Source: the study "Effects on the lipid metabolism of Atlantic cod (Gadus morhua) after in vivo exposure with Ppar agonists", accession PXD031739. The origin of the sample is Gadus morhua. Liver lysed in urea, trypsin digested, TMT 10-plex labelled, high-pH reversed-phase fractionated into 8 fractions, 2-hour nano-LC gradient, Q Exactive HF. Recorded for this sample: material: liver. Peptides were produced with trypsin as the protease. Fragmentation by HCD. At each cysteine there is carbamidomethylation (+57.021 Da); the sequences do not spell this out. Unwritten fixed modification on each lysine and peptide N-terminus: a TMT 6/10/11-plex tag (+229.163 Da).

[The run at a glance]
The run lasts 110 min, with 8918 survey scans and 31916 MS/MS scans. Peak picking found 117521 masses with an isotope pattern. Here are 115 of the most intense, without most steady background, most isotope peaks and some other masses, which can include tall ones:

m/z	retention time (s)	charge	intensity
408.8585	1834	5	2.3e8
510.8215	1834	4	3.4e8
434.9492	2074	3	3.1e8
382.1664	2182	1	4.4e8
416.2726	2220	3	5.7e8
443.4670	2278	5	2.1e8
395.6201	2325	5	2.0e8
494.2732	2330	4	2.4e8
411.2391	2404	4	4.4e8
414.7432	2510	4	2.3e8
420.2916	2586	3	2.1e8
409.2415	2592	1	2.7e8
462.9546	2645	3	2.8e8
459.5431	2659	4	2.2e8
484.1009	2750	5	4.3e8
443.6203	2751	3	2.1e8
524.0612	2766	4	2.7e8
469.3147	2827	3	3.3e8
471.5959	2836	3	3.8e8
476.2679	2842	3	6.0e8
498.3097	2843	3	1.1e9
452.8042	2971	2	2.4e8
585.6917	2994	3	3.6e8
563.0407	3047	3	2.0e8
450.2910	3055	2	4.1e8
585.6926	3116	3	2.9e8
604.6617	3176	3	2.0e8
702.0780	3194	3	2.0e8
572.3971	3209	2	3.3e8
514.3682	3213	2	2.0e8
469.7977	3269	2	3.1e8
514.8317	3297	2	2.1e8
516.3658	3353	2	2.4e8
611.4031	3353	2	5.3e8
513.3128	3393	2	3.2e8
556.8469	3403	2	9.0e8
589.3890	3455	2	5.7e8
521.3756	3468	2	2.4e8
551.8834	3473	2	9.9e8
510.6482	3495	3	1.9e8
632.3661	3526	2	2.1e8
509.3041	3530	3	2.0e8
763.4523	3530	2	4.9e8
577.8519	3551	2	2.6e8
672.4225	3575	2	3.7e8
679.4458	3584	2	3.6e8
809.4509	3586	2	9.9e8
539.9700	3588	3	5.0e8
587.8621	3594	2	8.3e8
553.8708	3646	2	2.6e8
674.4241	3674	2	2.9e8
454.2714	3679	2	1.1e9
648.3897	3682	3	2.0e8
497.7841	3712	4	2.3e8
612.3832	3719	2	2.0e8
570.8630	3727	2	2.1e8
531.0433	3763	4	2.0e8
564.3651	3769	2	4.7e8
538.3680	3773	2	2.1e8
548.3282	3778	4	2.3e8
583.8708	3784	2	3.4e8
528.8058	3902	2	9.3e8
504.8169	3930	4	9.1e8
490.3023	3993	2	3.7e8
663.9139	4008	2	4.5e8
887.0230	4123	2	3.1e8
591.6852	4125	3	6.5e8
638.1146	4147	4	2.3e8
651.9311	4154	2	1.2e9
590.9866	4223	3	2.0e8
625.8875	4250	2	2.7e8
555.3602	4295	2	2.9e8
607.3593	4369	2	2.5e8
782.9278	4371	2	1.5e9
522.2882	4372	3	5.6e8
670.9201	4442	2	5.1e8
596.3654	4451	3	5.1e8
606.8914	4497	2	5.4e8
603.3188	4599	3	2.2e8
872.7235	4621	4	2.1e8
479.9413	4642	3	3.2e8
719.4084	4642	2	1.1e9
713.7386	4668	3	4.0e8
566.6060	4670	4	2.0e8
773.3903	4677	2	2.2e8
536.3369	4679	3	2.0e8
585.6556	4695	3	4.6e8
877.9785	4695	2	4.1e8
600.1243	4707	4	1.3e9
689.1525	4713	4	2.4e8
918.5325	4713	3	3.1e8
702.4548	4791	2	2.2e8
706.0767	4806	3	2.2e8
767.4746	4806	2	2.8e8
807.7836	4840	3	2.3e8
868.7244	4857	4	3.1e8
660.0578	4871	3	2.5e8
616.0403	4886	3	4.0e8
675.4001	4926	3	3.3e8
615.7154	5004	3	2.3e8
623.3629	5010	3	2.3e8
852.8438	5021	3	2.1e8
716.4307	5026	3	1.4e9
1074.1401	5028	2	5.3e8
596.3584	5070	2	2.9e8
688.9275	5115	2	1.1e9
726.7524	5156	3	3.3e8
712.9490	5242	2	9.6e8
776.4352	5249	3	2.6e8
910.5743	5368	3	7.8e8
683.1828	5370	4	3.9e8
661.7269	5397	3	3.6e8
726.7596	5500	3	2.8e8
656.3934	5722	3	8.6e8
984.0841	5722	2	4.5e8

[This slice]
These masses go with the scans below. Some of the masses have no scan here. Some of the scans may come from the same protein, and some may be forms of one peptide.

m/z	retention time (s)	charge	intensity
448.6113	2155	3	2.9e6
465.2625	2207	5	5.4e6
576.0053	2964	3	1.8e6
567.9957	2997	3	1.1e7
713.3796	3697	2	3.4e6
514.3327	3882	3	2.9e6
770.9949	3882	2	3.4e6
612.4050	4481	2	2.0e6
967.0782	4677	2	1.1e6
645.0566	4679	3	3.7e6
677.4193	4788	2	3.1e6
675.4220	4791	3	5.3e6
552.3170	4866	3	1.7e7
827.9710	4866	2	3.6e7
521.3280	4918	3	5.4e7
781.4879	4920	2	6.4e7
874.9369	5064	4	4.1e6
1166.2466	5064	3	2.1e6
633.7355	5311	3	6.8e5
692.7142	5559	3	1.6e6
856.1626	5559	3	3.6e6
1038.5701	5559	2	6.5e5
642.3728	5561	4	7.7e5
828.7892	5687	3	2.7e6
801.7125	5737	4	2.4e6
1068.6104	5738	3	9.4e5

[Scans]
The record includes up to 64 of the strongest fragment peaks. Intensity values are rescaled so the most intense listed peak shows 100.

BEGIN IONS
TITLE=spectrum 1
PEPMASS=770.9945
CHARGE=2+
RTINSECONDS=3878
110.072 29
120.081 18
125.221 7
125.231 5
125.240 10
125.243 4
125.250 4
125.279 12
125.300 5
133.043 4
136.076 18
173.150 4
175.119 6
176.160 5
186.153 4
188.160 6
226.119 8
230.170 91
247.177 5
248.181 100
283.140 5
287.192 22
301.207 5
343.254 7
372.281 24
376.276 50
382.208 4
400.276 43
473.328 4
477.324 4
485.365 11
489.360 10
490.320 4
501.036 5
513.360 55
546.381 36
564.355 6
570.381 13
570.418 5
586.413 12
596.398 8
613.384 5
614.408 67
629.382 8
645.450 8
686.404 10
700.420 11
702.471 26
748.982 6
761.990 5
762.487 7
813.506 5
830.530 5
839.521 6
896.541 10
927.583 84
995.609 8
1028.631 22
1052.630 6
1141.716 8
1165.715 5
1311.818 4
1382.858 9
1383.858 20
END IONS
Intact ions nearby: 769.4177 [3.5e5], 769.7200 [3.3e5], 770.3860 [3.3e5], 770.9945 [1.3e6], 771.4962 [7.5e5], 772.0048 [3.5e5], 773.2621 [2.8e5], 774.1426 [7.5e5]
Assignment: GLLTPQGVGLK
Assignment confidence: 99%
From: NHL repeat containing 2 (NHLRC2, A0A8C5FP74)
Annotation: internal PQ = 226.119, tag ion = 230.170, internal PQG = 283.140, b1 = 287.192, a2 = 372.281, y1 = 376.276, internal PQGV = 382.208, b2 = 400.276, a3 = 485.365, y2 = 489.360, b3 = 513.360, y3 = 546.381, a4 = 586.413, b4-H2O = 596.398, b4 = 614.408, y4 = 645.450, y5 = 702.471, parent-H2O^2 = 761.990, parent-NH3^2 = 762.487, y6-NH3 = 813.506, y6 = 830.530, b6 = 839.521, b7 = 896.541, y7 = 927.583, b8 = 995.609, y8 = 1028.631, b9 = 1052.630, y9 = 1141.716, b10 = 1165.715

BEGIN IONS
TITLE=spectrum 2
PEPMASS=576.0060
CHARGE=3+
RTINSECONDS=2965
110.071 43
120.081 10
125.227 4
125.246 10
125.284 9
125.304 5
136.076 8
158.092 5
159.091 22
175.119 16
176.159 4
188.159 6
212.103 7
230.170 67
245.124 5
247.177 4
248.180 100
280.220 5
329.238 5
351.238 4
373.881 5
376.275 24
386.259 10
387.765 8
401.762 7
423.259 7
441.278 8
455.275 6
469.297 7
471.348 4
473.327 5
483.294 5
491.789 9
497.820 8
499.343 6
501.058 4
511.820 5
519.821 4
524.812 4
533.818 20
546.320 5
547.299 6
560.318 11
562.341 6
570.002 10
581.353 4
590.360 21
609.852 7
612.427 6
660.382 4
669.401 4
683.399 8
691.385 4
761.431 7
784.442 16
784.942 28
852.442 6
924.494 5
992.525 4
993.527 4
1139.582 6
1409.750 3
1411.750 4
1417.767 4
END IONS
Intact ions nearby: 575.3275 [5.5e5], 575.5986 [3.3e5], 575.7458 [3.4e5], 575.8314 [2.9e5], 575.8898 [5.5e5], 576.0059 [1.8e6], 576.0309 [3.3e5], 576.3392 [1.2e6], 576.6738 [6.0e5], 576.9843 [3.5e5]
Assignment: KNTYTLWVSR
Assignment confidence: 99%
From: Counting factor associated protein D (A0A8C5F8B8)
Annotation: immonium Y = 136.076, y1-NH3 = 158.092, immonium W = 159.091, y1 = 175.119, tag ion = 230.170, y2-NH3 = 245.124, b2^2 = 351.238, b3^2 = 401.762, b4^2 = 483.294, b5-H2O^2 = 524.812, b5^2 = 533.818, y4 = 547.299, parent-H2O^3 = 570.002, b6-H2O^2 = 581.353, b6^2 = 590.360, y5 = 660.382, b7^2 = 683.399, y6 = 761.431, y7 = 924.494, y9 = 1139.582

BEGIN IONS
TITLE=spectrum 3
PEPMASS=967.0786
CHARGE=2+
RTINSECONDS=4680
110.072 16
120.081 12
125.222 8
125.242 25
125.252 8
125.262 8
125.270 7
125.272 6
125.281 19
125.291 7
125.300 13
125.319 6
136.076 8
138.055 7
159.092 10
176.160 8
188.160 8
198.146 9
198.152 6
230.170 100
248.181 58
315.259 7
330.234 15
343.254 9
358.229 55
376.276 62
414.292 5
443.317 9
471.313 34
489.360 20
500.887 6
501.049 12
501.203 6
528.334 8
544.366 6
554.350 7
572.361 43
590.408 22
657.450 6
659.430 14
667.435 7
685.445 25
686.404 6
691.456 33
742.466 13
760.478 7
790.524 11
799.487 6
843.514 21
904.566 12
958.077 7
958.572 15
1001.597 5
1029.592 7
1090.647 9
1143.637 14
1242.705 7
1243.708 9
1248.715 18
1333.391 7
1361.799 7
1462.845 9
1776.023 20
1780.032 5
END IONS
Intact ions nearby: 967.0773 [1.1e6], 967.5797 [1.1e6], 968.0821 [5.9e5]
Assignment: LAGAGSLFNITPSVK
Assignment confidence: 99%
From: G patch domain containing 1 (GPATCH1, A0A8C4YZZ6)
Annotation: immonium F = 120.081, tag ion = 230.170, a1 = 315.259, b1 = 343.254, y1 = 376.276, b2 = 414.292, a3 = 443.317, b3 = 471.313, y3-H2O = 544.366, y4 = 659.430, b6 = 686.404, y5-H2O = 742.466, y5 = 760.478, b7 = 799.487, parent-H2O^2 = 958.077, parent-NH3^2 = 958.572, y12 = 1462.845

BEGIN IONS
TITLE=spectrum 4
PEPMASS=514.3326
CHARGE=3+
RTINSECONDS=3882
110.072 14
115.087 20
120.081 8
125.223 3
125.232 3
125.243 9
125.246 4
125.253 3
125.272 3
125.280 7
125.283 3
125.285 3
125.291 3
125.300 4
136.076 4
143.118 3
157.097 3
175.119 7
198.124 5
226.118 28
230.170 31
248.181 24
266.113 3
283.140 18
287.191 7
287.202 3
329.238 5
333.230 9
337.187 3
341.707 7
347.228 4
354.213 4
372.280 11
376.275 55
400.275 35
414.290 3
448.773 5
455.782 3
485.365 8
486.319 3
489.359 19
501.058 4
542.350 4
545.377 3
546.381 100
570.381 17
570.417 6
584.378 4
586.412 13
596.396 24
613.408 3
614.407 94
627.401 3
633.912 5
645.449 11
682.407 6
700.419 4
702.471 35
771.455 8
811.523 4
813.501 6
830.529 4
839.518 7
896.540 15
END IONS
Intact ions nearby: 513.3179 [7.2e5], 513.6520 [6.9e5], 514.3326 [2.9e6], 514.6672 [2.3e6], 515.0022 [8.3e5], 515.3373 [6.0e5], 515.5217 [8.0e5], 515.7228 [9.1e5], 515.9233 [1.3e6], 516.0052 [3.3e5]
The same neutral mass as scan 1, at another charge and at about the same time. The peaks in common include scan 1's b6, b7, y1, y2, y3, y4, y5 and y6.
Assignment: GLLTPQGVGLK
Assignment confidence: 99%
From: NHL repeat containing 2 (NHLRC2, A0A8C5FP74)
Annotation: internal GV = 157.097, internal PQ-CO = 198.124, internal PQ = 226.118, tag ion = 230.170, internal PQG = 283.140, b1 = 287.191, a2 = 372.280, y1 = 376.275, b2 = 400.275, y7-NH3^2 = 455.782, a3 = 485.365, y2 = 489.359, y3 = 546.381, a4 = 586.412, b4-H2O = 596.396, b4 = 614.407, y4 = 645.449, y5 = 702.471, a6 = 811.523, y6-NH3 = 813.501, y6 = 830.529, b6 = 839.518, b7 = 896.540

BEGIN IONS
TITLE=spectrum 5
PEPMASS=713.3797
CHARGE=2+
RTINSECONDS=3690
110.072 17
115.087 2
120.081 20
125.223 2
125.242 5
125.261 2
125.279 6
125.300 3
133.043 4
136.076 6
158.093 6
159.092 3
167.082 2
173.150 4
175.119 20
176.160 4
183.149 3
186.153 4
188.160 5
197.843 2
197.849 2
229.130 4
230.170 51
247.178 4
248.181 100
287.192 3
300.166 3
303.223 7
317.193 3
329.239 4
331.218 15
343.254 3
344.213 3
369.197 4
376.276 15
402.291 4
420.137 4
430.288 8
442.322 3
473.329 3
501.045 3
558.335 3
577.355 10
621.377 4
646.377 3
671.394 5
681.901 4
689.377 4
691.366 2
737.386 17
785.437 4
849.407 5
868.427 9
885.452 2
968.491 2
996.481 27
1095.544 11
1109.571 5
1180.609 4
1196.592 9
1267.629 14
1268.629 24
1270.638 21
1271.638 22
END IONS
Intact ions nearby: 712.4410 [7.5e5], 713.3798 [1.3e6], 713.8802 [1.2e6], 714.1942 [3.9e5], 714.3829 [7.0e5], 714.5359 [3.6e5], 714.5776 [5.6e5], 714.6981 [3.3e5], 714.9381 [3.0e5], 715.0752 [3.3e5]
Assignment: TVFCMQLAAR
Assignment confidence: 99%
From: RNA binding motif protein 39b (LOC115553459, A0A8C4ZM49)
Annotation: immonium F = 120.081, immonium C(cam) = 133.043, y1-NH3 = 158.093, y1 = 175.119, y2-NH3 = 229.130, tag ion = 230.170, y3-NH3 = 300.166, a1 = 303.223, y3 = 317.193, b1 = 331.218, a2 = 402.291, internal CMQ = 420.137, b2 = 430.288, y5 = 558.335, b3 = 577.355, y6 = 689.377, b4 = 737.386, y7 = 849.407, b5 = 868.427, a6 = 968.491, b6 = 996.481, y9 = 1095.544, b7 = 1109.571, b8 = 1180.609

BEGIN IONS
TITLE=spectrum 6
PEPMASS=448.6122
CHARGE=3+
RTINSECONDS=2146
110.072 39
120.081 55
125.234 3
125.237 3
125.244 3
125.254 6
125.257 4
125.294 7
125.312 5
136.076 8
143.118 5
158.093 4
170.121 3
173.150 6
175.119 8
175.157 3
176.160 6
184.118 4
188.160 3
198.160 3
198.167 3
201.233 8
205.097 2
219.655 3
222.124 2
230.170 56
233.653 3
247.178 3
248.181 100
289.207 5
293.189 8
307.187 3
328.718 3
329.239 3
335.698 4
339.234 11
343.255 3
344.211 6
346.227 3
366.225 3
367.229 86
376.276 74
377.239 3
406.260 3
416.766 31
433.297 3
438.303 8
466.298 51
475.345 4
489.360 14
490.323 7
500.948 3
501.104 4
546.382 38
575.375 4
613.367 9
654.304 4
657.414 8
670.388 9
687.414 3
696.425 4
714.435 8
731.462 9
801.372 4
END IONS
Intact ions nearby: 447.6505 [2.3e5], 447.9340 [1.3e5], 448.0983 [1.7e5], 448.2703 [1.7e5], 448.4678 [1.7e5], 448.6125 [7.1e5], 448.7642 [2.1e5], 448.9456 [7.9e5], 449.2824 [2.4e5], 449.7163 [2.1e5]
Assignment: HVFGQGLK
Assignment confidence: 99%
From: Coronin (A0A8C5A2T9)
Annotation: immonium H = 110.072, immonium F = 120.081, b1^2 = 184.118, internal FG = 205.097, tag ion = 230.170, b2^2 = 233.653, b3^2 = 307.187, b4^2 = 335.698, a1 = 339.234, b1 = 367.229, y1 = 376.276, a2 = 438.303, b2 = 466.298, y2 = 489.360, y3 = 546.382, b3 = 613.367, y4-NH3 = 657.414, b4 = 670.388, y5-NH3 = 714.435, y5 = 731.462

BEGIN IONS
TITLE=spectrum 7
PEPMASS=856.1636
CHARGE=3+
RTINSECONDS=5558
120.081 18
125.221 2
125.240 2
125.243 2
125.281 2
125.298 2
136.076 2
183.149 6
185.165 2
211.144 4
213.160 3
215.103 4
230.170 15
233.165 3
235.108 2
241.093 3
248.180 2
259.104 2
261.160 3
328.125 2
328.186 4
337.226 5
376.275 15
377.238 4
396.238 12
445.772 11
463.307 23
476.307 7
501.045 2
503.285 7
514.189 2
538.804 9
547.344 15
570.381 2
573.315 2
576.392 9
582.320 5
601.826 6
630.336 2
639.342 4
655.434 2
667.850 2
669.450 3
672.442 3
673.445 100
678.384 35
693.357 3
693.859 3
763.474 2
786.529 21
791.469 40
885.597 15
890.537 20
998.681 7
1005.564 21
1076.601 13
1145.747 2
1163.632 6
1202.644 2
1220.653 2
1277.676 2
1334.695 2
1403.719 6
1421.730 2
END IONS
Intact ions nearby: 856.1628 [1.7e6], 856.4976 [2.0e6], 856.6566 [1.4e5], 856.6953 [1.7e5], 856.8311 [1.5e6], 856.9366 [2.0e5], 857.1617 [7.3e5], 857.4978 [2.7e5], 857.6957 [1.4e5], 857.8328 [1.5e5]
Assignment: FVAMIVDASGGGSFIVLPLSK
Assignment confidence: 99%
From: Coronin (A0A8C5A2T9)
Annotation: immonium F = 120.081, internal LP-CO = 183.149, internal IV-CO = 185.165, internal LP = 211.144, internal IV = 213.160, internal VD = 215.103, tag ion = 230.170, internal FI-CO = 233.165, internal SF = 235.108, internal SGGG = 259.104, internal FI = 261.160, internal IVD = 328.186, y4^2 = 337.226, y1 = 376.275, b1 = 377.238, y2 = 463.307, b2 = 476.307, b3 = 547.344, y3 = 576.392, y4-H2O = 655.434, y4 = 673.445, b4 = 678.384, a5 = 763.474, y5 = 786.529, b5 = 791.469, y6 = 885.597, b6 = 890.537, y7 = 998.681, b7 = 1005.564, b8 = 1076.601, y8 = 1145.747, b9 = 1163.632, b10-H2O = 1202.644, b10 = 1220.653, b11 = 1277.676, b12 = 1334.695, b13-H2O = 1403.719, b13 = 1421.730

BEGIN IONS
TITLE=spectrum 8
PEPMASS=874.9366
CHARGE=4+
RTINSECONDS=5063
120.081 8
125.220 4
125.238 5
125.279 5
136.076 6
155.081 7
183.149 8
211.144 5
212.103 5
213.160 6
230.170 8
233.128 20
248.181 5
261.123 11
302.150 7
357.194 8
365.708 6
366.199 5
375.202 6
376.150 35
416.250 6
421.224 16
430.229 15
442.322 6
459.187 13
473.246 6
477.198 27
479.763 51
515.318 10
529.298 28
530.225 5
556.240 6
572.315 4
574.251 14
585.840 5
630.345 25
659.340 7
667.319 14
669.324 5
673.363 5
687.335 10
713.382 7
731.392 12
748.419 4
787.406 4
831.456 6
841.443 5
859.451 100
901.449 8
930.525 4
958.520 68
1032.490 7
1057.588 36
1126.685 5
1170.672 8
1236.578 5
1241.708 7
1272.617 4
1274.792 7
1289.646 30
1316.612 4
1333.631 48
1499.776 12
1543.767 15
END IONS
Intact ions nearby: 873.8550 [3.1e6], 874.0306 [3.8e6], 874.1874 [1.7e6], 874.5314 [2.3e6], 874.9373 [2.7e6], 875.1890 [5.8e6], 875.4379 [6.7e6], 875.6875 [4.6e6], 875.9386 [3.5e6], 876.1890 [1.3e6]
Assignment: WVDTQVVLAM[Oxidation]PYDTPVPGYRNNVVNTM[Oxidation]R
Assignment confidence: 90%
From: Glycogen phosphorylase, muscle form (PYGM, P00489, Oryctolagus cuniculus), a common contaminant
Annotation: immonium Y = 136.076, y3^2 = 212.103, tag ion = 230.170, internal PYD = 376.150, b1 = 416.250, y4-CH4SO = 473.246, internal PYDT = 477.198, b2 = 515.318, y5-CH4SO = 572.315, internal PYDTP = 574.251, b3 = 630.345, b4-H2O = 713.382, b4 = 731.392, a5 = 831.456, b5-H2O = 841.443, b5 = 859.451, a6 = 930.525, b6 = 958.520, b7 = 1057.588, b8 = 1170.672, b9 = 1241.708

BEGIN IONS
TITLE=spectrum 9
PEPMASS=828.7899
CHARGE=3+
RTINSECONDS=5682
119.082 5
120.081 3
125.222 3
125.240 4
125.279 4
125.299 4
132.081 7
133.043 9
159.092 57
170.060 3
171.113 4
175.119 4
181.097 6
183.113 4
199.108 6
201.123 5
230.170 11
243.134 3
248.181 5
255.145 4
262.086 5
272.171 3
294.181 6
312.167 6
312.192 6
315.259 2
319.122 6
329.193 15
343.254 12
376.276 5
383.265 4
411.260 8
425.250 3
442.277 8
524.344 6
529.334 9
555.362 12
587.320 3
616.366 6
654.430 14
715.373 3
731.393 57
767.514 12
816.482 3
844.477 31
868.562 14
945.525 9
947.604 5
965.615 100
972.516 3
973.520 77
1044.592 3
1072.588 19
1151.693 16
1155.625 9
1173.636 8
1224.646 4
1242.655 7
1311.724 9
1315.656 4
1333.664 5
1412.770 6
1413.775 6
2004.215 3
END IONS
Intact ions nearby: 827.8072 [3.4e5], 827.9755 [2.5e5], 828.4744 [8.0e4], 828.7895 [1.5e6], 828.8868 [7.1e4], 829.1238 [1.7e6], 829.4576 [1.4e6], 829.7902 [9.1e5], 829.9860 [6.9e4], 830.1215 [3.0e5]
Assignment: LWSDLEVTCWPTLVLLGPR
Assignment confidence: 99%
From: NHL repeat containing 2 (NHLRC2, A0A8C5FP74)
Annotation: immonium C(cam) = 133.043, immonium W = 159.092, internal LG = 171.113, y1 = 175.119, internal PT-H2O = 181.097, internal VT-H2O = 183.113, internal PT = 199.108, internal VT = 201.123, tag ion = 230.170, internal LE = 243.134, y2-NH3 = 255.145, internal TC = 262.086, y2 = 272.171, internal PTL-H2O = 294.181, y3-NH3 = 312.167, internal PTL = 312.192, a1 = 315.259, y3 = 329.193, b1 = 343.254, internal VLLG = 383.265, internal PTLV = 411.260, y4-NH3 = 425.250, y4 = 442.277, internal PTLVL = 524.344, b2 = 529.334, y5 = 555.362, b3 = 616.366, y6 = 654.430, b4 = 731.393, y7 = 767.514, a5 = 816.482, b5 = 844.477, y8 = 868.562, a6 = 945.525, y9-H2O = 947.604, y9 = 965.615, b6 = 973.520, a7 = 1044.592, b7 = 1072.588, y10 = 1151.693, b8-H2O = 1155.625, b8 = 1173.636, y11 = 1311.724, b9-H2O = 1315.656, b9 = 1333.664, y12 = 1412.770, y12 M+1 = 1413.775

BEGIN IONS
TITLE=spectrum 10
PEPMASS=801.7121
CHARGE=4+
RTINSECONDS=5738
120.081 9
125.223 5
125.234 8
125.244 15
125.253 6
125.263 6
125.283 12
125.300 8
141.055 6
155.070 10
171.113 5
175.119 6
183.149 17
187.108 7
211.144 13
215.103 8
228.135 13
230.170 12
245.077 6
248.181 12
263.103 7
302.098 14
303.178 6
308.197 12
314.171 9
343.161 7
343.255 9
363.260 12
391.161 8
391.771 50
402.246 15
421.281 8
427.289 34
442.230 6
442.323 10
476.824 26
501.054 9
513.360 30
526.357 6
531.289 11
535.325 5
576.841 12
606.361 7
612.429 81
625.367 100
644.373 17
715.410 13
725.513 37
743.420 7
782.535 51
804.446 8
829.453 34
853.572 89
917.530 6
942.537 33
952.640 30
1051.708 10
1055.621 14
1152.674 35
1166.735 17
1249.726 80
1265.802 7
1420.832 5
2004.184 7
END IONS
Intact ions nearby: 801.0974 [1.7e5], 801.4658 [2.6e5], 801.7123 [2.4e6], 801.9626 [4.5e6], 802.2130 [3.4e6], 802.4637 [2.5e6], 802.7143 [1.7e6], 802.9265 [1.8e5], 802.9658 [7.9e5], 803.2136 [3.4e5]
Assignment: IVAVIGAVVDVQFDEGLPPILNALEVAGR
Assignment confidence: 99%
From: ATP synthase subunit beta (LOC115541801, A0A8C5FB90)
Annotation: immonium F = 120.081, internal VA = 171.113, y1 = 175.119, internal LP-CO = 183.149, internal VD-CO = 187.108, internal LP = 211.144, internal VD = 215.103, internal VQ = 228.135, tag ion = 230.170, internal DE = 245.077, internal FD = 263.103, internal DEG = 302.098, y3 = 303.178, internal LPP = 308.197, internal VVD = 314.171, internal DVQ = 343.161, b1 = 343.255, internal QFD = 391.161, y4 = 402.246, internal LPPI = 421.281, internal VDVQ = 442.230, b2 = 442.323, b3 = 513.360, y5 = 531.289, internal PPILN = 535.325, y11^2 = 576.841, internal PPILNA = 606.361, b4 = 612.429, y12^2 = 625.367, y6 = 644.373, y7 = 715.410, b5 = 725.513, b6 = 782.535, y8 = 829.453, b7 = 853.572, y9 = 942.537, b8 = 952.640, b9 = 1051.708, y10 = 1055.621, y11 = 1152.674, b10 = 1166.735, y12 = 1249.726, b11 = 1265.802

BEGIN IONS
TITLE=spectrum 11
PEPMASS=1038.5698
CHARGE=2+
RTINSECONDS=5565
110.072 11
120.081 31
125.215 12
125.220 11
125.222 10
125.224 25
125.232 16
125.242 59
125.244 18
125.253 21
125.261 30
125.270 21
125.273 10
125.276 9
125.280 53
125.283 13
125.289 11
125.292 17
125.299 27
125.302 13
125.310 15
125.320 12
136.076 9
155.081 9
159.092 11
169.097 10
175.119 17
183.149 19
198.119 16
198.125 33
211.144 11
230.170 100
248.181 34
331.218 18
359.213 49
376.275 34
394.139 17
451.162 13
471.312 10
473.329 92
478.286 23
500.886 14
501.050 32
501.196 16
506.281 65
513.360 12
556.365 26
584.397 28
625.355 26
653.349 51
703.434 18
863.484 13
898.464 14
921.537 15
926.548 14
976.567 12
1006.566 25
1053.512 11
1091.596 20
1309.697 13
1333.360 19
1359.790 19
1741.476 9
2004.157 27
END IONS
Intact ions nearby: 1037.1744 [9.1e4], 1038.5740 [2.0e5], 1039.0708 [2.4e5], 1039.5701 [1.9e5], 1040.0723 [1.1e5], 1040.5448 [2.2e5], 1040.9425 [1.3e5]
Assignment: EFFPLLDFAFM[Oxidation]PK
Assignment confidence: 99%
From: Transmembrane protein 214 (TMEM214, A0A8C5AM39)
Annotation: immonium F = 120.081, tag ion = 230.170, a1 = 331.218, b1 = 359.213, y1 = 376.275, y2 = 473.329, a2 = 478.286, b2 = 506.281, y3-CH4SO = 556.365, a3 = 625.355, b3 = 653.349, y4-CH4SO = 703.434, b5 = 863.484, y6-CH4SO = 921.537, b6 = 976.567, parent-CH4SO^2 = 1006.566, b7 = 1091.596, b9 = 1309.697, y10-CH4SO = 1359.790

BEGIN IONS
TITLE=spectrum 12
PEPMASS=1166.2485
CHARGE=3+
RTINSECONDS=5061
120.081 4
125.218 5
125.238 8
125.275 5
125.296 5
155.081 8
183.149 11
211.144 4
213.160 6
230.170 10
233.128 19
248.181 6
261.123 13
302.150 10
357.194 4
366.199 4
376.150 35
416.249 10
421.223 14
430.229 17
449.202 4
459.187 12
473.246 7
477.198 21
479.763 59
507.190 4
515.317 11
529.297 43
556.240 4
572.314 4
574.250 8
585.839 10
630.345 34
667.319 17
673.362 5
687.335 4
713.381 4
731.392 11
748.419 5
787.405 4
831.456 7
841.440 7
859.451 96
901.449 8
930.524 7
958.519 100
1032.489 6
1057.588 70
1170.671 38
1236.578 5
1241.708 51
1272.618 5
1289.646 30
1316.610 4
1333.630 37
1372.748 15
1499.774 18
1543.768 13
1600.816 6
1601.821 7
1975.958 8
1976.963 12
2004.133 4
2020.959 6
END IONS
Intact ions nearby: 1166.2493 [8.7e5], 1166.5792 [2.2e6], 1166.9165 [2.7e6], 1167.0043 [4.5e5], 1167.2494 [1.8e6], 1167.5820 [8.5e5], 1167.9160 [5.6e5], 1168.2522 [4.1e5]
The same neutral mass as scan 8, at another charge and at about the same time. Shared peaks include scan 8's b2, b3, b4, b5, b6, b7, b8 and b9.
Assignment: WVDTQVVLAM[Oxidation]PYDTPVPGYRNNVVNTM[Oxidation]R
Assignment confidence: 65%
Competing matches: WVDTQVVLAMPYDTPVP[Oxidation]GYRNNVVNTM[Oxidation]R, 25%
Same sequence; the site is what is uncertain.
From: Glycogen phosphorylase, muscle form (PYGM, P00489, Oryctolagus cuniculus), a common contaminant
Annotation under the best match: internal PG = 155.081, internal VL = 213.160, tag ion = 230.170, internal PY-CO = 233.128, internal PY = 261.123, internal PYD = 376.150, b1 = 416.249, y4-CH4SO = 473.246, internal PYDT = 477.198, b2 = 515.317, y5-CH4SO = 572.314, internal PYDTP = 574.250, b3 = 630.345, b4-H2O = 713.381, b4 = 731.392, a5 = 831.456, b5-H2O = 841.440, b5 = 859.451, a6 = 930.524, b6 = 958.519, b7 = 1057.588, b8 = 1170.671, b9 = 1241.708

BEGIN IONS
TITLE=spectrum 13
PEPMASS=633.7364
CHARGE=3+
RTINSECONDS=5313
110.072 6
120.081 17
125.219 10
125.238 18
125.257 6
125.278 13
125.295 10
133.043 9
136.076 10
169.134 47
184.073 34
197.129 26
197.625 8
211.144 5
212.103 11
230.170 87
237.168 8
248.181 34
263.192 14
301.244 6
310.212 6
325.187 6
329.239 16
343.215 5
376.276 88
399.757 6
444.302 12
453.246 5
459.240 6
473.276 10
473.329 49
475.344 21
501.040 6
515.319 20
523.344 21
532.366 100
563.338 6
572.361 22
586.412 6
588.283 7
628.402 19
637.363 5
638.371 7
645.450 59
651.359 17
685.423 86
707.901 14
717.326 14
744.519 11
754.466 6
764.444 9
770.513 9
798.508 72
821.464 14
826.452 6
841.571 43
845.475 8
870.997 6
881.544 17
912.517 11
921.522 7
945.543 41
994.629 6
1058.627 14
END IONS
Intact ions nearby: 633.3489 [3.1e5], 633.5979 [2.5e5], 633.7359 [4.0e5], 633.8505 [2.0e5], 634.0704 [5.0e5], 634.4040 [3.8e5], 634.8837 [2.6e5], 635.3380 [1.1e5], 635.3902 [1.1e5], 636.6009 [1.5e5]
Assignment: VWLGIM[Oxidation]LPVLGVK
Assignment confidence: 99%
From: Transmembrane protein 214 (TMEM214, A0A8C5AM39)
Annotation: internal PV-CO = 169.134, internal PV = 197.129, internal LP = 211.144, tag ion = 230.170, a1 = 301.244, internal LPV = 310.212, b1 = 329.239, y1 = 376.276, y2 = 475.344, b2 = 515.319, y3 = 532.366, b3 = 628.402, y4 = 645.450, b4 = 685.423, y5 = 744.519, a5 = 770.513, b5 = 798.508, y6 = 841.571, b6-CH4SO = 881.544, b6 = 945.543, b7-CH4SO = 994.629, b7 = 1058.627

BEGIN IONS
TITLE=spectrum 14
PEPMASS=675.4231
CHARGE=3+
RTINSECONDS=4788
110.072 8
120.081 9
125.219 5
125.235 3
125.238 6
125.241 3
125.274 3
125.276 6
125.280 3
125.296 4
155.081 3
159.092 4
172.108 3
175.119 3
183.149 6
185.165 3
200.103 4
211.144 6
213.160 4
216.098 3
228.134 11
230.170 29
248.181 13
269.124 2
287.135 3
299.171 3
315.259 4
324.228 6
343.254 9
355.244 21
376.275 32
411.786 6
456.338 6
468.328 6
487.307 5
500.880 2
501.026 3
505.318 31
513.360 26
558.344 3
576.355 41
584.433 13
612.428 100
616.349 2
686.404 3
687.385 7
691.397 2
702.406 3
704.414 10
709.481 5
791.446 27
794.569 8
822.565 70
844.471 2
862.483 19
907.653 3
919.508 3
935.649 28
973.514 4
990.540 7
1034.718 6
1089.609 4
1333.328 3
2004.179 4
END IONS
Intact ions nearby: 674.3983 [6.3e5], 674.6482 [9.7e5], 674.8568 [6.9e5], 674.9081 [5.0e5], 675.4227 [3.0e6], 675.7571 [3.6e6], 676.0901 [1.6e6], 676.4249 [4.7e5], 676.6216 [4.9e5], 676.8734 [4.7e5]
Assignment: LLGVPIIVQASQAEK
Assignment confidence: 99%
From: RNA binding motif protein 39b (LOC115553459, A0A8C4ZM49)
Annotation: internal QA-CO = 172.108, internal PI-CO = 183.149, internal IV-CO = 185.165, internal QA = 200.103, internal PI = 211.144, internal IV = 213.160, internal SQ = 216.098, internal VQ = 228.134, tag ion = 230.170, internal QAS-H2O = 269.124, internal QAS = 287.135, internal VQA = 299.171, a1 = 315.259, internal PII = 324.228, b1 = 343.254, y1 = 376.275, b2 = 456.338, y2-H2O = 487.307, y2 = 505.318, b3 = 513.360, y3-H2O = 558.344, y3 = 576.355, a4 = 584.433, b4 = 612.428, y4-H2O = 686.404, y4-NH3 = 687.385, y4 = 704.414, b5 = 709.481, y5 = 791.446, a6 = 794.569, b6 = 822.565, y6-H2O = 844.471, y6 = 862.483, a7 = 907.653, b7 = 935.649, y7-NH3 = 973.514, y7 = 990.540, b8 = 1034.718, y8 = 1089.609

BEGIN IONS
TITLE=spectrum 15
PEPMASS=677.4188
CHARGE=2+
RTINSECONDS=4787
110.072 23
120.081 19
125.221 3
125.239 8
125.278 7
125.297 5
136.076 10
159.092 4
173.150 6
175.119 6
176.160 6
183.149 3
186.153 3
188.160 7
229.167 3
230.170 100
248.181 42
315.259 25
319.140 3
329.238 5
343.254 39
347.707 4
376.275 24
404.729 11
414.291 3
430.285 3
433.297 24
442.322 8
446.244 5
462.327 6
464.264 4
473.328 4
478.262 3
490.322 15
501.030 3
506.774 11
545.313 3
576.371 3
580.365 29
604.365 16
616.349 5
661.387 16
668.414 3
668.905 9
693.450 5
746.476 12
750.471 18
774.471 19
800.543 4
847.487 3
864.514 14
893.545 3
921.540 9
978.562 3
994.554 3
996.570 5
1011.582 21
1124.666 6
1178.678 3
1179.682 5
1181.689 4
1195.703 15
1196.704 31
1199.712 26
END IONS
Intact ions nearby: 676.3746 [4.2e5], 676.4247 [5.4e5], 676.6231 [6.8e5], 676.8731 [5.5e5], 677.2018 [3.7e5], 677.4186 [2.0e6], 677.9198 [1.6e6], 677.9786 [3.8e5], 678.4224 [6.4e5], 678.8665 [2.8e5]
Assignment: LFNGLFGK
Assignment confidence: 99%
From: ADP-ribosylation factor (LOC115531119, A0A8C5F5X7)
Annotation: immonium F = 120.081, tag ion = 230.170, a1 = 315.259, internal FNG = 319.140, b1 = 343.254, y1 = 376.275, y2 = 433.297, a2 = 462.327, b2 = 490.322, a3 = 576.371, y3 = 580.365, b3 = 604.365, b4 = 661.387, parent-H2O^2 = 668.414, parent-NH3^2 = 668.905, y4 = 693.450, a5 = 746.476, y5 = 750.471, b5 = 774.471, y6-NH3 = 847.487, y6 = 864.514, a6 = 893.545, b6 = 921.540, b7 = 978.562, y7-NH3 = 994.554, y7 = 1011.582

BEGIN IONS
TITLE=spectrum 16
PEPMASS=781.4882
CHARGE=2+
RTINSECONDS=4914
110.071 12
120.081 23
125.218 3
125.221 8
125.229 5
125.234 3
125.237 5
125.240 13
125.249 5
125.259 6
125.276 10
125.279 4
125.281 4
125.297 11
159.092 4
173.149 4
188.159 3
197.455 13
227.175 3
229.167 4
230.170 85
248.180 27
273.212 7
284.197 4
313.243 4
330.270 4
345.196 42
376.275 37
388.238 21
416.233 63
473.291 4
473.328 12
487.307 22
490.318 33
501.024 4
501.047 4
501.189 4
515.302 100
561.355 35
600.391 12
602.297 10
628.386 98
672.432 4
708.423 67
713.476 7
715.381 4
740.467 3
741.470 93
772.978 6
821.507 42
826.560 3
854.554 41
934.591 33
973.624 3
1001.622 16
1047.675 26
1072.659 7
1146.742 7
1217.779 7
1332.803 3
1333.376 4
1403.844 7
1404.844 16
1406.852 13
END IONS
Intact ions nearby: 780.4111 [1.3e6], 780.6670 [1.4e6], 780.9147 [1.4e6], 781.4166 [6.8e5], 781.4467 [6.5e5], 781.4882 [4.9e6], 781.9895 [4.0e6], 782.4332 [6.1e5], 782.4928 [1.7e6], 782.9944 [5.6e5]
Assignment: DAVLLIFANK
Assignment confidence: 99%
From: ADP-ribosylation factor (LOC115531119, A0A8C5F5X7)
Annotation: immonium F = 120.081, internal LL = 227.175, tag ion = 230.170, internal AVL = 284.197, b1 = 345.196, y1 = 376.275, a2 = 388.238, b2 = 416.233, y2-NH3 = 473.291, a3 = 487.307, y2 = 490.318, b3 = 515.302, y3 = 561.355, a4 = 600.391, b4 = 628.386, y4 = 708.423, a5 = 713.476, b5 = 741.470, parent-NH3^2 = 772.978, y5 = 821.507, a6 = 826.560, b6 = 854.554, y6 = 934.591, a7 = 973.624, b7 = 1001.622, y7 = 1047.675, b8 = 1072.659, y8 = 1146.742, y9 = 1217.779

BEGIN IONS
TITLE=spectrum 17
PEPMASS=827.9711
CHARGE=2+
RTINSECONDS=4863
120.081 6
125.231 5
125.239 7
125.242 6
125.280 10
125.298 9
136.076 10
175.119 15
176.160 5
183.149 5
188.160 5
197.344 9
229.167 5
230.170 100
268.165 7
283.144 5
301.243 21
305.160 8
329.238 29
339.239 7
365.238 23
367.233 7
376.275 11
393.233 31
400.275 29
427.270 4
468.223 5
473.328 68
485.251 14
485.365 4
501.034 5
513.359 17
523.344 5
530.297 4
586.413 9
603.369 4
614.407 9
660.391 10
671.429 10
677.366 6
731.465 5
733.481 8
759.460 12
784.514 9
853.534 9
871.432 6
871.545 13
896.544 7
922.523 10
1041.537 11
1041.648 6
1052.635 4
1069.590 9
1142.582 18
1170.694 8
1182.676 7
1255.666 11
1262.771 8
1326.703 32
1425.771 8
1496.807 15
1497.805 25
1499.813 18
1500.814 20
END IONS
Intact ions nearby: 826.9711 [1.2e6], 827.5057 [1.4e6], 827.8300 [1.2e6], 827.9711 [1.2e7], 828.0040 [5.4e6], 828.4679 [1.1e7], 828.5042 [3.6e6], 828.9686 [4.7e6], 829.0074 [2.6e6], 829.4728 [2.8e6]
Assignment: VALTGLSVAEYFR
Assignment confidence: 99%
From: ATP synthase subunit beta (LOC115541801, A0A8C5FB90)
Annotation: immonium F = 120.081, immonium Y = 136.076, y1 = 175.119, tag ion = 230.170, a1 = 301.243, y2-NH3 = 305.160, b1 = 329.238, b2 = 400.275, y3-NH3 = 468.223, y3 = 485.251, a3 = 485.365, b3 = 513.359, b4 = 614.407, b5 = 671.429, b6 = 784.514, b7-H2O = 853.534, y7 = 871.432, b7 = 871.545, y9 = 1041.537, b9 = 1041.648, y10 = 1142.582, b10 = 1170.694, y11 = 1255.666, y12 = 1326.703
Probably co-isolated: YPLGVYFLPK [z=2] - y1 = 376.275, y2 = 473.328, y3 = 586.413, b3 = 603.369, b4 = 660.391, y4 = 733.481, b5 = 759.460, y5 = 896.544, b6 = 922.523, y7 = 1052.635, b7 = 1069.590, b8 = 1182.676, y9 = 1262.771

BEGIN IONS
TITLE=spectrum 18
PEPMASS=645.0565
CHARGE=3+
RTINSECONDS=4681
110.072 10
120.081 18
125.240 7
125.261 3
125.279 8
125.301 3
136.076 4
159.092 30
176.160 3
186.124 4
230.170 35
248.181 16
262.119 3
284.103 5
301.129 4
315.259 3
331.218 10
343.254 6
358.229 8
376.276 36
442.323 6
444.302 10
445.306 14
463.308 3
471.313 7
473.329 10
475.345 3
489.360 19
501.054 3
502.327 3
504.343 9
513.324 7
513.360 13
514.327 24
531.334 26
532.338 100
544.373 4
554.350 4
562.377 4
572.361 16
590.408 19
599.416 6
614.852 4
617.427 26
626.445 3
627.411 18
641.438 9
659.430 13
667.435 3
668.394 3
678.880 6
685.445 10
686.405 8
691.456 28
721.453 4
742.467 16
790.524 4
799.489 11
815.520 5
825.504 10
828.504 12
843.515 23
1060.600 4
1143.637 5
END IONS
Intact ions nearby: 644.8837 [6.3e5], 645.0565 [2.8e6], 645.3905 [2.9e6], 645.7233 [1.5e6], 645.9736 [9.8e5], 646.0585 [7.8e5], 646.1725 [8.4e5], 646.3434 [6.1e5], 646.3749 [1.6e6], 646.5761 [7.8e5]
Same neutral mass as scan 3, at another charge and at about the same time. Recurring here: that scan's b1, b3, b6, b7, y1 and y4.
Assignment: LAGAGSLFNITPSVK
Assignment confidence: 99%
From: G patch domain containing 1 (GPATCH1, A0A8C4YZZ6)
Annotation: immonium F = 120.081, tag ion = 230.170, a1 = 315.259, b1 = 343.254, y1 = 376.276, b3 = 471.313, y2 = 475.345, y3 = 562.377, y4 = 659.430, b6-H2O = 668.394, b6 = 686.405, y5-H2O = 742.467, b7 = 799.489, b9 = 1060.600

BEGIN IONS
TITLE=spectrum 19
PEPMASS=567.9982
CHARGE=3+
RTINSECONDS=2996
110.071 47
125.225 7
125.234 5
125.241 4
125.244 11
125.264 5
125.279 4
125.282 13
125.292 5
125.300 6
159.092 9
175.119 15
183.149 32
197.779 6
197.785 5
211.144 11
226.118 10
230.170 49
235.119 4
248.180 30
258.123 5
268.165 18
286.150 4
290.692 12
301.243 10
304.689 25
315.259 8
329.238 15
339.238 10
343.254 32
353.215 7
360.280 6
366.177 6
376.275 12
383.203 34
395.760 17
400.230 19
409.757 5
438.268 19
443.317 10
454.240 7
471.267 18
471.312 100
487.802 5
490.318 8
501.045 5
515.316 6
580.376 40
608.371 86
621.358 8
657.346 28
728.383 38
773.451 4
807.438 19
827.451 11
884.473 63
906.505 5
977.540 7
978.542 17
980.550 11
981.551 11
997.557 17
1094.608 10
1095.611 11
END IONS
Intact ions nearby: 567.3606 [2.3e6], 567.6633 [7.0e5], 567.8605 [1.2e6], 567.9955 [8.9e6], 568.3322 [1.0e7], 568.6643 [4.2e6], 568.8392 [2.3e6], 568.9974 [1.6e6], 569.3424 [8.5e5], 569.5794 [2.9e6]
Assignment: LQHPLGVAWAPQR
Assignment confidence: 99%
From: NHL repeat containing 2 (NHLRC2, A0A8C5FP74)
Annotation: immonium H = 110.071, immonium W = 159.092, y1 = 175.119, internal PL-CO = 183.149, internal PL = 211.144, internal PQ = 226.118, tag ion = 230.170, internal HP = 235.119, internal AW = 258.123, internal PLG = 268.165, y2-NH3 = 286.150, b3^2 = 304.689, a1 = 315.259, b1 = 343.254, b4^2 = 353.215, y3-NH3 = 383.203, y3 = 400.230, b5^2 = 409.757, b6^2 = 438.268, a2 = 443.317, y4-NH3 = 454.240, y4 = 471.267, b2 = 471.312, b7^2 = 487.802, a3 = 580.376, b3 = 608.371, y5 = 657.346, y6 = 728.383, y7 = 827.451, y8 = 884.473, y9 = 997.557, y10 = 1094.608, y10 M+1 = 1095.611

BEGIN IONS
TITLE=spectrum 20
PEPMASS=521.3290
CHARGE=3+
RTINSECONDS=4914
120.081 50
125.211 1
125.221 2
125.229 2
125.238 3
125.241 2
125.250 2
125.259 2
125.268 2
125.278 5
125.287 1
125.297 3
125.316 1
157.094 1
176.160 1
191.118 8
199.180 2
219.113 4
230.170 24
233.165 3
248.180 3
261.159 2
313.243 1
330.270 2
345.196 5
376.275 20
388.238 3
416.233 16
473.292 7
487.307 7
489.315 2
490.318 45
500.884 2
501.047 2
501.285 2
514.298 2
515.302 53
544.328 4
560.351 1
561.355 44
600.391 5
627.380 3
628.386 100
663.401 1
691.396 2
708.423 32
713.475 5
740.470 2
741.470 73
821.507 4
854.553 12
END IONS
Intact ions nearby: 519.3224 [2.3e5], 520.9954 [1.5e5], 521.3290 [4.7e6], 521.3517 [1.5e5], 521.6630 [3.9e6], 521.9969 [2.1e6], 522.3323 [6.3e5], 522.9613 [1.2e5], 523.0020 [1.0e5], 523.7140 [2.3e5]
The same neutral mass as scan 16, in a different charge state and at about the same time. Recurring here: scan 16's b4, b5, b6, y1, y2, y3, y4 and y5.
Assignment: DAVLLIFANK
Assignment confidence: 99%
From: ADP-ribosylation factor (LOC115531119, A0A8C5F5X7)
Annotation: immonium F = 120.081, internal FA-CO = 191.118, internal FA = 219.113, tag ion = 230.170, internal IF-CO = 233.165, internal IF = 261.159, b1 = 345.196, y1 = 376.275, a2 = 388.238, b2 = 416.233, y2-NH3 = 473.292, a3 = 487.307, y2 = 490.318, b3 = 515.302, y3-NH3 = 544.328, y3 = 561.355, a4 = 600.391, b4 = 628.386, y4-NH3 = 691.396, y4 = 708.423, a5 = 713.475, b5 = 741.470, y5 = 821.507, b6 = 854.553

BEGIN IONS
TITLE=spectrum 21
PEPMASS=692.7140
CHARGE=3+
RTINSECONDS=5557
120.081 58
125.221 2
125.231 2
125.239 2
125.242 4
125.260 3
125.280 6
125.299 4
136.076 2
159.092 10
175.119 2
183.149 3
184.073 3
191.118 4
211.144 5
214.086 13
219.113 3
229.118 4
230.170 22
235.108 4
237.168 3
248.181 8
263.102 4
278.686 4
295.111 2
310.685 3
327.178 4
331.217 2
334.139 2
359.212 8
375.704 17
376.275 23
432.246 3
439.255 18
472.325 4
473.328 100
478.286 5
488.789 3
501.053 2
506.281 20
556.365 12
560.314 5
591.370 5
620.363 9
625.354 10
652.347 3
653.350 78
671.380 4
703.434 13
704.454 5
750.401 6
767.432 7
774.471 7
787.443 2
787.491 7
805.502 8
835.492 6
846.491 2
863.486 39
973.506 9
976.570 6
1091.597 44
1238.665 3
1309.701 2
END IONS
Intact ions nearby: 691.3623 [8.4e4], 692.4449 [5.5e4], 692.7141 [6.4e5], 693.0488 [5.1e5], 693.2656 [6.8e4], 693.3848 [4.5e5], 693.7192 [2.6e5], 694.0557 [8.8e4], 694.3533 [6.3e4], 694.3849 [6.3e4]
The same neutral mass as scan 11, in a different charge state and at about the same time. Recurring here: scan 11's b2, b3, b5, b6, b7, b9, y1 and y2.
Assignment: EFFPLLDFAFM[Oxidation]PK
Assignment confidence: 99%
From: Transmembrane protein 214 (TMEM214, A0A8C5AM39)
Annotation: immonium F = 120.081, internal PL-CO = 183.149, internal FA-CO = 191.118, internal PL = 211.144, internal FA = 219.113, internal LD = 229.118, tag ion = 230.170, internal DF-CO = 235.108, y2^2 = 237.168, internal DF = 263.102, y3-CH4SO^2 = 278.686, internal FM[Oxidation] = 295.111, y3^2 = 310.685, a1 = 331.217, internal DFA = 334.139, b1 = 359.212, y4-NH3^2 = 375.704, y1 = 376.275, internal PLLD = 439.255, y2 = 473.328, a2 = 478.286, b2 = 506.281, y3-CH4SO = 556.365, y3 = 620.363, a3 = 625.354, b3 = 653.350, parent-CH4SO^3 = 671.380, y4-CH4SO = 703.434, b4 = 750.401, y4 = 767.432, y5-CH4SO = 774.471, a5 = 835.492, b5 = 863.486, b6 = 976.570, b7 = 1091.597, b8 = 1238.665, b9 = 1309.701
Probably co-isolated: FTLITWIGENISGLQR [z=3] - y1 = 175.119, y5 = 560.314, b3 = 591.370, b4 = 704.454, y7 = 787.443, b5 = 805.502, y9 = 973.506

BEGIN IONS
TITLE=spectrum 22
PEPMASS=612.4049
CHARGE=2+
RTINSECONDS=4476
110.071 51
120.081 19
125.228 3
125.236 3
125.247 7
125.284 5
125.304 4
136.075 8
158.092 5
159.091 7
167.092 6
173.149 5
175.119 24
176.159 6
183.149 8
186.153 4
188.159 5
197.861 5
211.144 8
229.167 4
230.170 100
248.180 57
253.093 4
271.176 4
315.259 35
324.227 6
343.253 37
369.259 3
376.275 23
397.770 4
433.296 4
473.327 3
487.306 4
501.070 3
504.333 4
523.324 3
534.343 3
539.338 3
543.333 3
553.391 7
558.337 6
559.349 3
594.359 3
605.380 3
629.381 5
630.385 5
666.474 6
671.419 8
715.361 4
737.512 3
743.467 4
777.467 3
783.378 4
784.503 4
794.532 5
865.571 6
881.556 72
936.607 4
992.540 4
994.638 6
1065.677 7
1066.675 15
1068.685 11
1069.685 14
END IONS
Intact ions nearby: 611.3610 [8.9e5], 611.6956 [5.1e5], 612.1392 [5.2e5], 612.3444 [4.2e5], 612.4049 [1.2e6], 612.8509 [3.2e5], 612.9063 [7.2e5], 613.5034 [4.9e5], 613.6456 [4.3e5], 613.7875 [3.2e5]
Assignment: LPLLAGAALR
Assignment confidence: 99%
From: NHL repeat containing 2 (NHLRC2, A0A8C5FP74)
Annotation: y1-NH3 = 158.092, y1 = 175.119, tag ion = 230.170, y2-NH3 = 271.176, a1 = 315.259, internal PLL = 324.227, b1 = 343.253, internal PLLAGA = 523.324, b3 = 553.391, y6 = 558.337, b4 = 666.474, y7 = 671.419, b5 = 737.512, y8 = 784.503, b6 = 794.532, b7 = 865.571, y9 = 881.556, b8 = 936.607

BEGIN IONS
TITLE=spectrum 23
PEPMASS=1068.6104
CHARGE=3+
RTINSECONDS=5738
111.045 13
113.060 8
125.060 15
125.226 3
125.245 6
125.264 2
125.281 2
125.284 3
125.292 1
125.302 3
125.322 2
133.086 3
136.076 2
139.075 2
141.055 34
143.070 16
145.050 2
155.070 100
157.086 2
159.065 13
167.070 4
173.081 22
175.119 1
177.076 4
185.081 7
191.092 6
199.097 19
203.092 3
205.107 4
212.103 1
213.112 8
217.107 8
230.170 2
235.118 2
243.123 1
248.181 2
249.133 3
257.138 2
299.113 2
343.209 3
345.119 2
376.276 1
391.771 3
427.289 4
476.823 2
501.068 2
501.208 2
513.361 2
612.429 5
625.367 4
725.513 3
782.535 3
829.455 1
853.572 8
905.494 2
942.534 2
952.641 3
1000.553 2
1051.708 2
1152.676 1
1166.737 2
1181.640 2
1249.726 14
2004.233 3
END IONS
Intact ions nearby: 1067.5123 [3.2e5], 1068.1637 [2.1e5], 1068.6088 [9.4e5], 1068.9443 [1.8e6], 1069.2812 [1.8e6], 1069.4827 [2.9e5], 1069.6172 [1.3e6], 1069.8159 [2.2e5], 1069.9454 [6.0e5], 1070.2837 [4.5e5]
Same neutral mass as scan 10, in a different charge state and at about the same time. Shared peaks include that scan's b9, b10, y1, y8, y9, y11, y12 and y12^2.
Assignment: IVAVIGAVVDVQFDEGLPPILNALEVAGR
Assignment confidence: 90%
From: ATP synthase subunit beta (LOC115541801, A0A8C5FB90)
Annotation: y1 = 175.119, tag ion = 230.170, b3 = 513.361, b4 = 612.429, y12^2 = 625.367, b5 = 725.513, b6 = 782.535, y8 = 829.455, b7 = 853.572, y9 = 942.534, b8 = 952.641, b9 = 1051.708, y11 = 1152.676, b10 = 1166.737, y12 = 1249.726

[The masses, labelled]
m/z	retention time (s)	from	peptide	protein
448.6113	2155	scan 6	HVFGQGLK	Coronin (A0A8C5A2T9)
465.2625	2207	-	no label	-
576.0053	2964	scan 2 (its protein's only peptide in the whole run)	KNTYTLWVSR	Counting factor associated protein D (A0A8C5F8B8) (rests on one peptide)
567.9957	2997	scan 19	LQHPLGVAWAPQR	NHLRC2
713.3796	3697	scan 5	TVFCMQLAAR	RNA binding motif protein 39b (A0A8C4ZM49)
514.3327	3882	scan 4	GLLTPQGVGLK	NHLRC2
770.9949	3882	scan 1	GLLTPQGVGLK	NHLRC2
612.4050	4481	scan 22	LPLLAGAALR	NHLRC2
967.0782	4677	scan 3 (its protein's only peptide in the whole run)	LAGAGSLFNITPSVK	GPATCH1 (rests on one peptide)
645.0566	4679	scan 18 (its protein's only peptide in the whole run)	LAGAGSLFNITPSVK	GPATCH1 (rests on one peptide)
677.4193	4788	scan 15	LFNGLFGK	ADP-ribosylation factor (A0A8C5F5X7)
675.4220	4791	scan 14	LLGVPIIVQASQAEK	RNA binding motif protein 39b (A0A8C4ZM49)
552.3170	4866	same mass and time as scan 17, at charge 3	VALTGLSVAEYFR	ATP synthase subunit beta (A0A8C5FB90)
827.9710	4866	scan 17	VALTGLSVAEYFR	ATP synthase subunit beta (A0A8C5FB90)
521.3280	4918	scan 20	DAVLLIFANK	ADP-ribosylation factor (A0A8C5F5X7)
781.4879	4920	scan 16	DAVLLIFANK	ADP-ribosylation factor (A0A8C5F5X7)
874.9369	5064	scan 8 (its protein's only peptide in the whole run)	WVDTQVVLAM[Oxidation]PYDTPVPGYRNNVVNTM[Oxidation]R	PYGM of Oryctolagus cuniculus, a contaminant (rests on one peptide)
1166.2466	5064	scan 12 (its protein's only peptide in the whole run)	WVDTQVVLAM[Oxidation]PYDTPVPGYRNNVVNTM[Oxidation]R (site uncertain)	PYGM of Oryctolagus cuniculus, a contaminant (rests on one peptide)
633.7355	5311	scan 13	VWLGIM[Oxidation]LPVLGVK	TMEM214
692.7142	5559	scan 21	EFFPLLDFAFM[Oxidation]PK	TMEM214
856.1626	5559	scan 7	FVAMIVDASGGGSFIVLPLSK	Coronin (A0A8C5A2T9)
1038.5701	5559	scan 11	EFFPLLDFAFM[Oxidation]PK	TMEM214
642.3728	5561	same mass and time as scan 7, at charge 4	FVAMIVDASGGGSFIVLPLSK	Coronin (A0A8C5A2T9)
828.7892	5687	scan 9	LWSDLEVTCWPTLVLLGPR	NHLRC2
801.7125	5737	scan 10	IVAVIGAVVDVQFDEGLPPILNALEVAGR	ATP synthase subunit beta (A0A8C5FB90)
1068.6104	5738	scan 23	IVAVIGAVVDVQFDEGLPPILNALEVAGR	ATP synthase subunit beta (A0A8C5FB90)

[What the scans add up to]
- Scans 1, 4, 9, 19 and 22: 4 peptides of NHL repeat containing 2 (NHLRC2, A0A8C5FP74). These scans cover residues 274-292, 308-317, 323-333 and 598-610 of its 862 residues.
- Scans 5 and 14: 2 peptides of RNA binding motif protein 39b (LOC115553459, A0A8C4ZM49). These scans cover residues 128-137 and 192-206 of its 493 residues.
- Scans 6 and 7: 2 peptides of Coronin (A0A8C5A2T9). These scans cover residues 64-71 and 97-117 of its 492 residues.
- Scans 10, 17 and 23: 2 peptides of ATP synthase subunit beta (LOC115541801, A0A8C5FB90). These scans cover residues 55-83 and 274-286 of its 521 residues.
- Scans 11, 13 and 21: 2 peptides of Transmembrane protein 214 (TMEM214, A0A8C5AM39). These scans cover residues 274-286 and 317-329 of its 685 residues.
- Scans 15, 16 and 20: 2 peptides of ADP-ribosylation factor (LOC115531119, A0A8C5F5X7). These scans cover residues 8-15 and 118-127 of its 181 residues.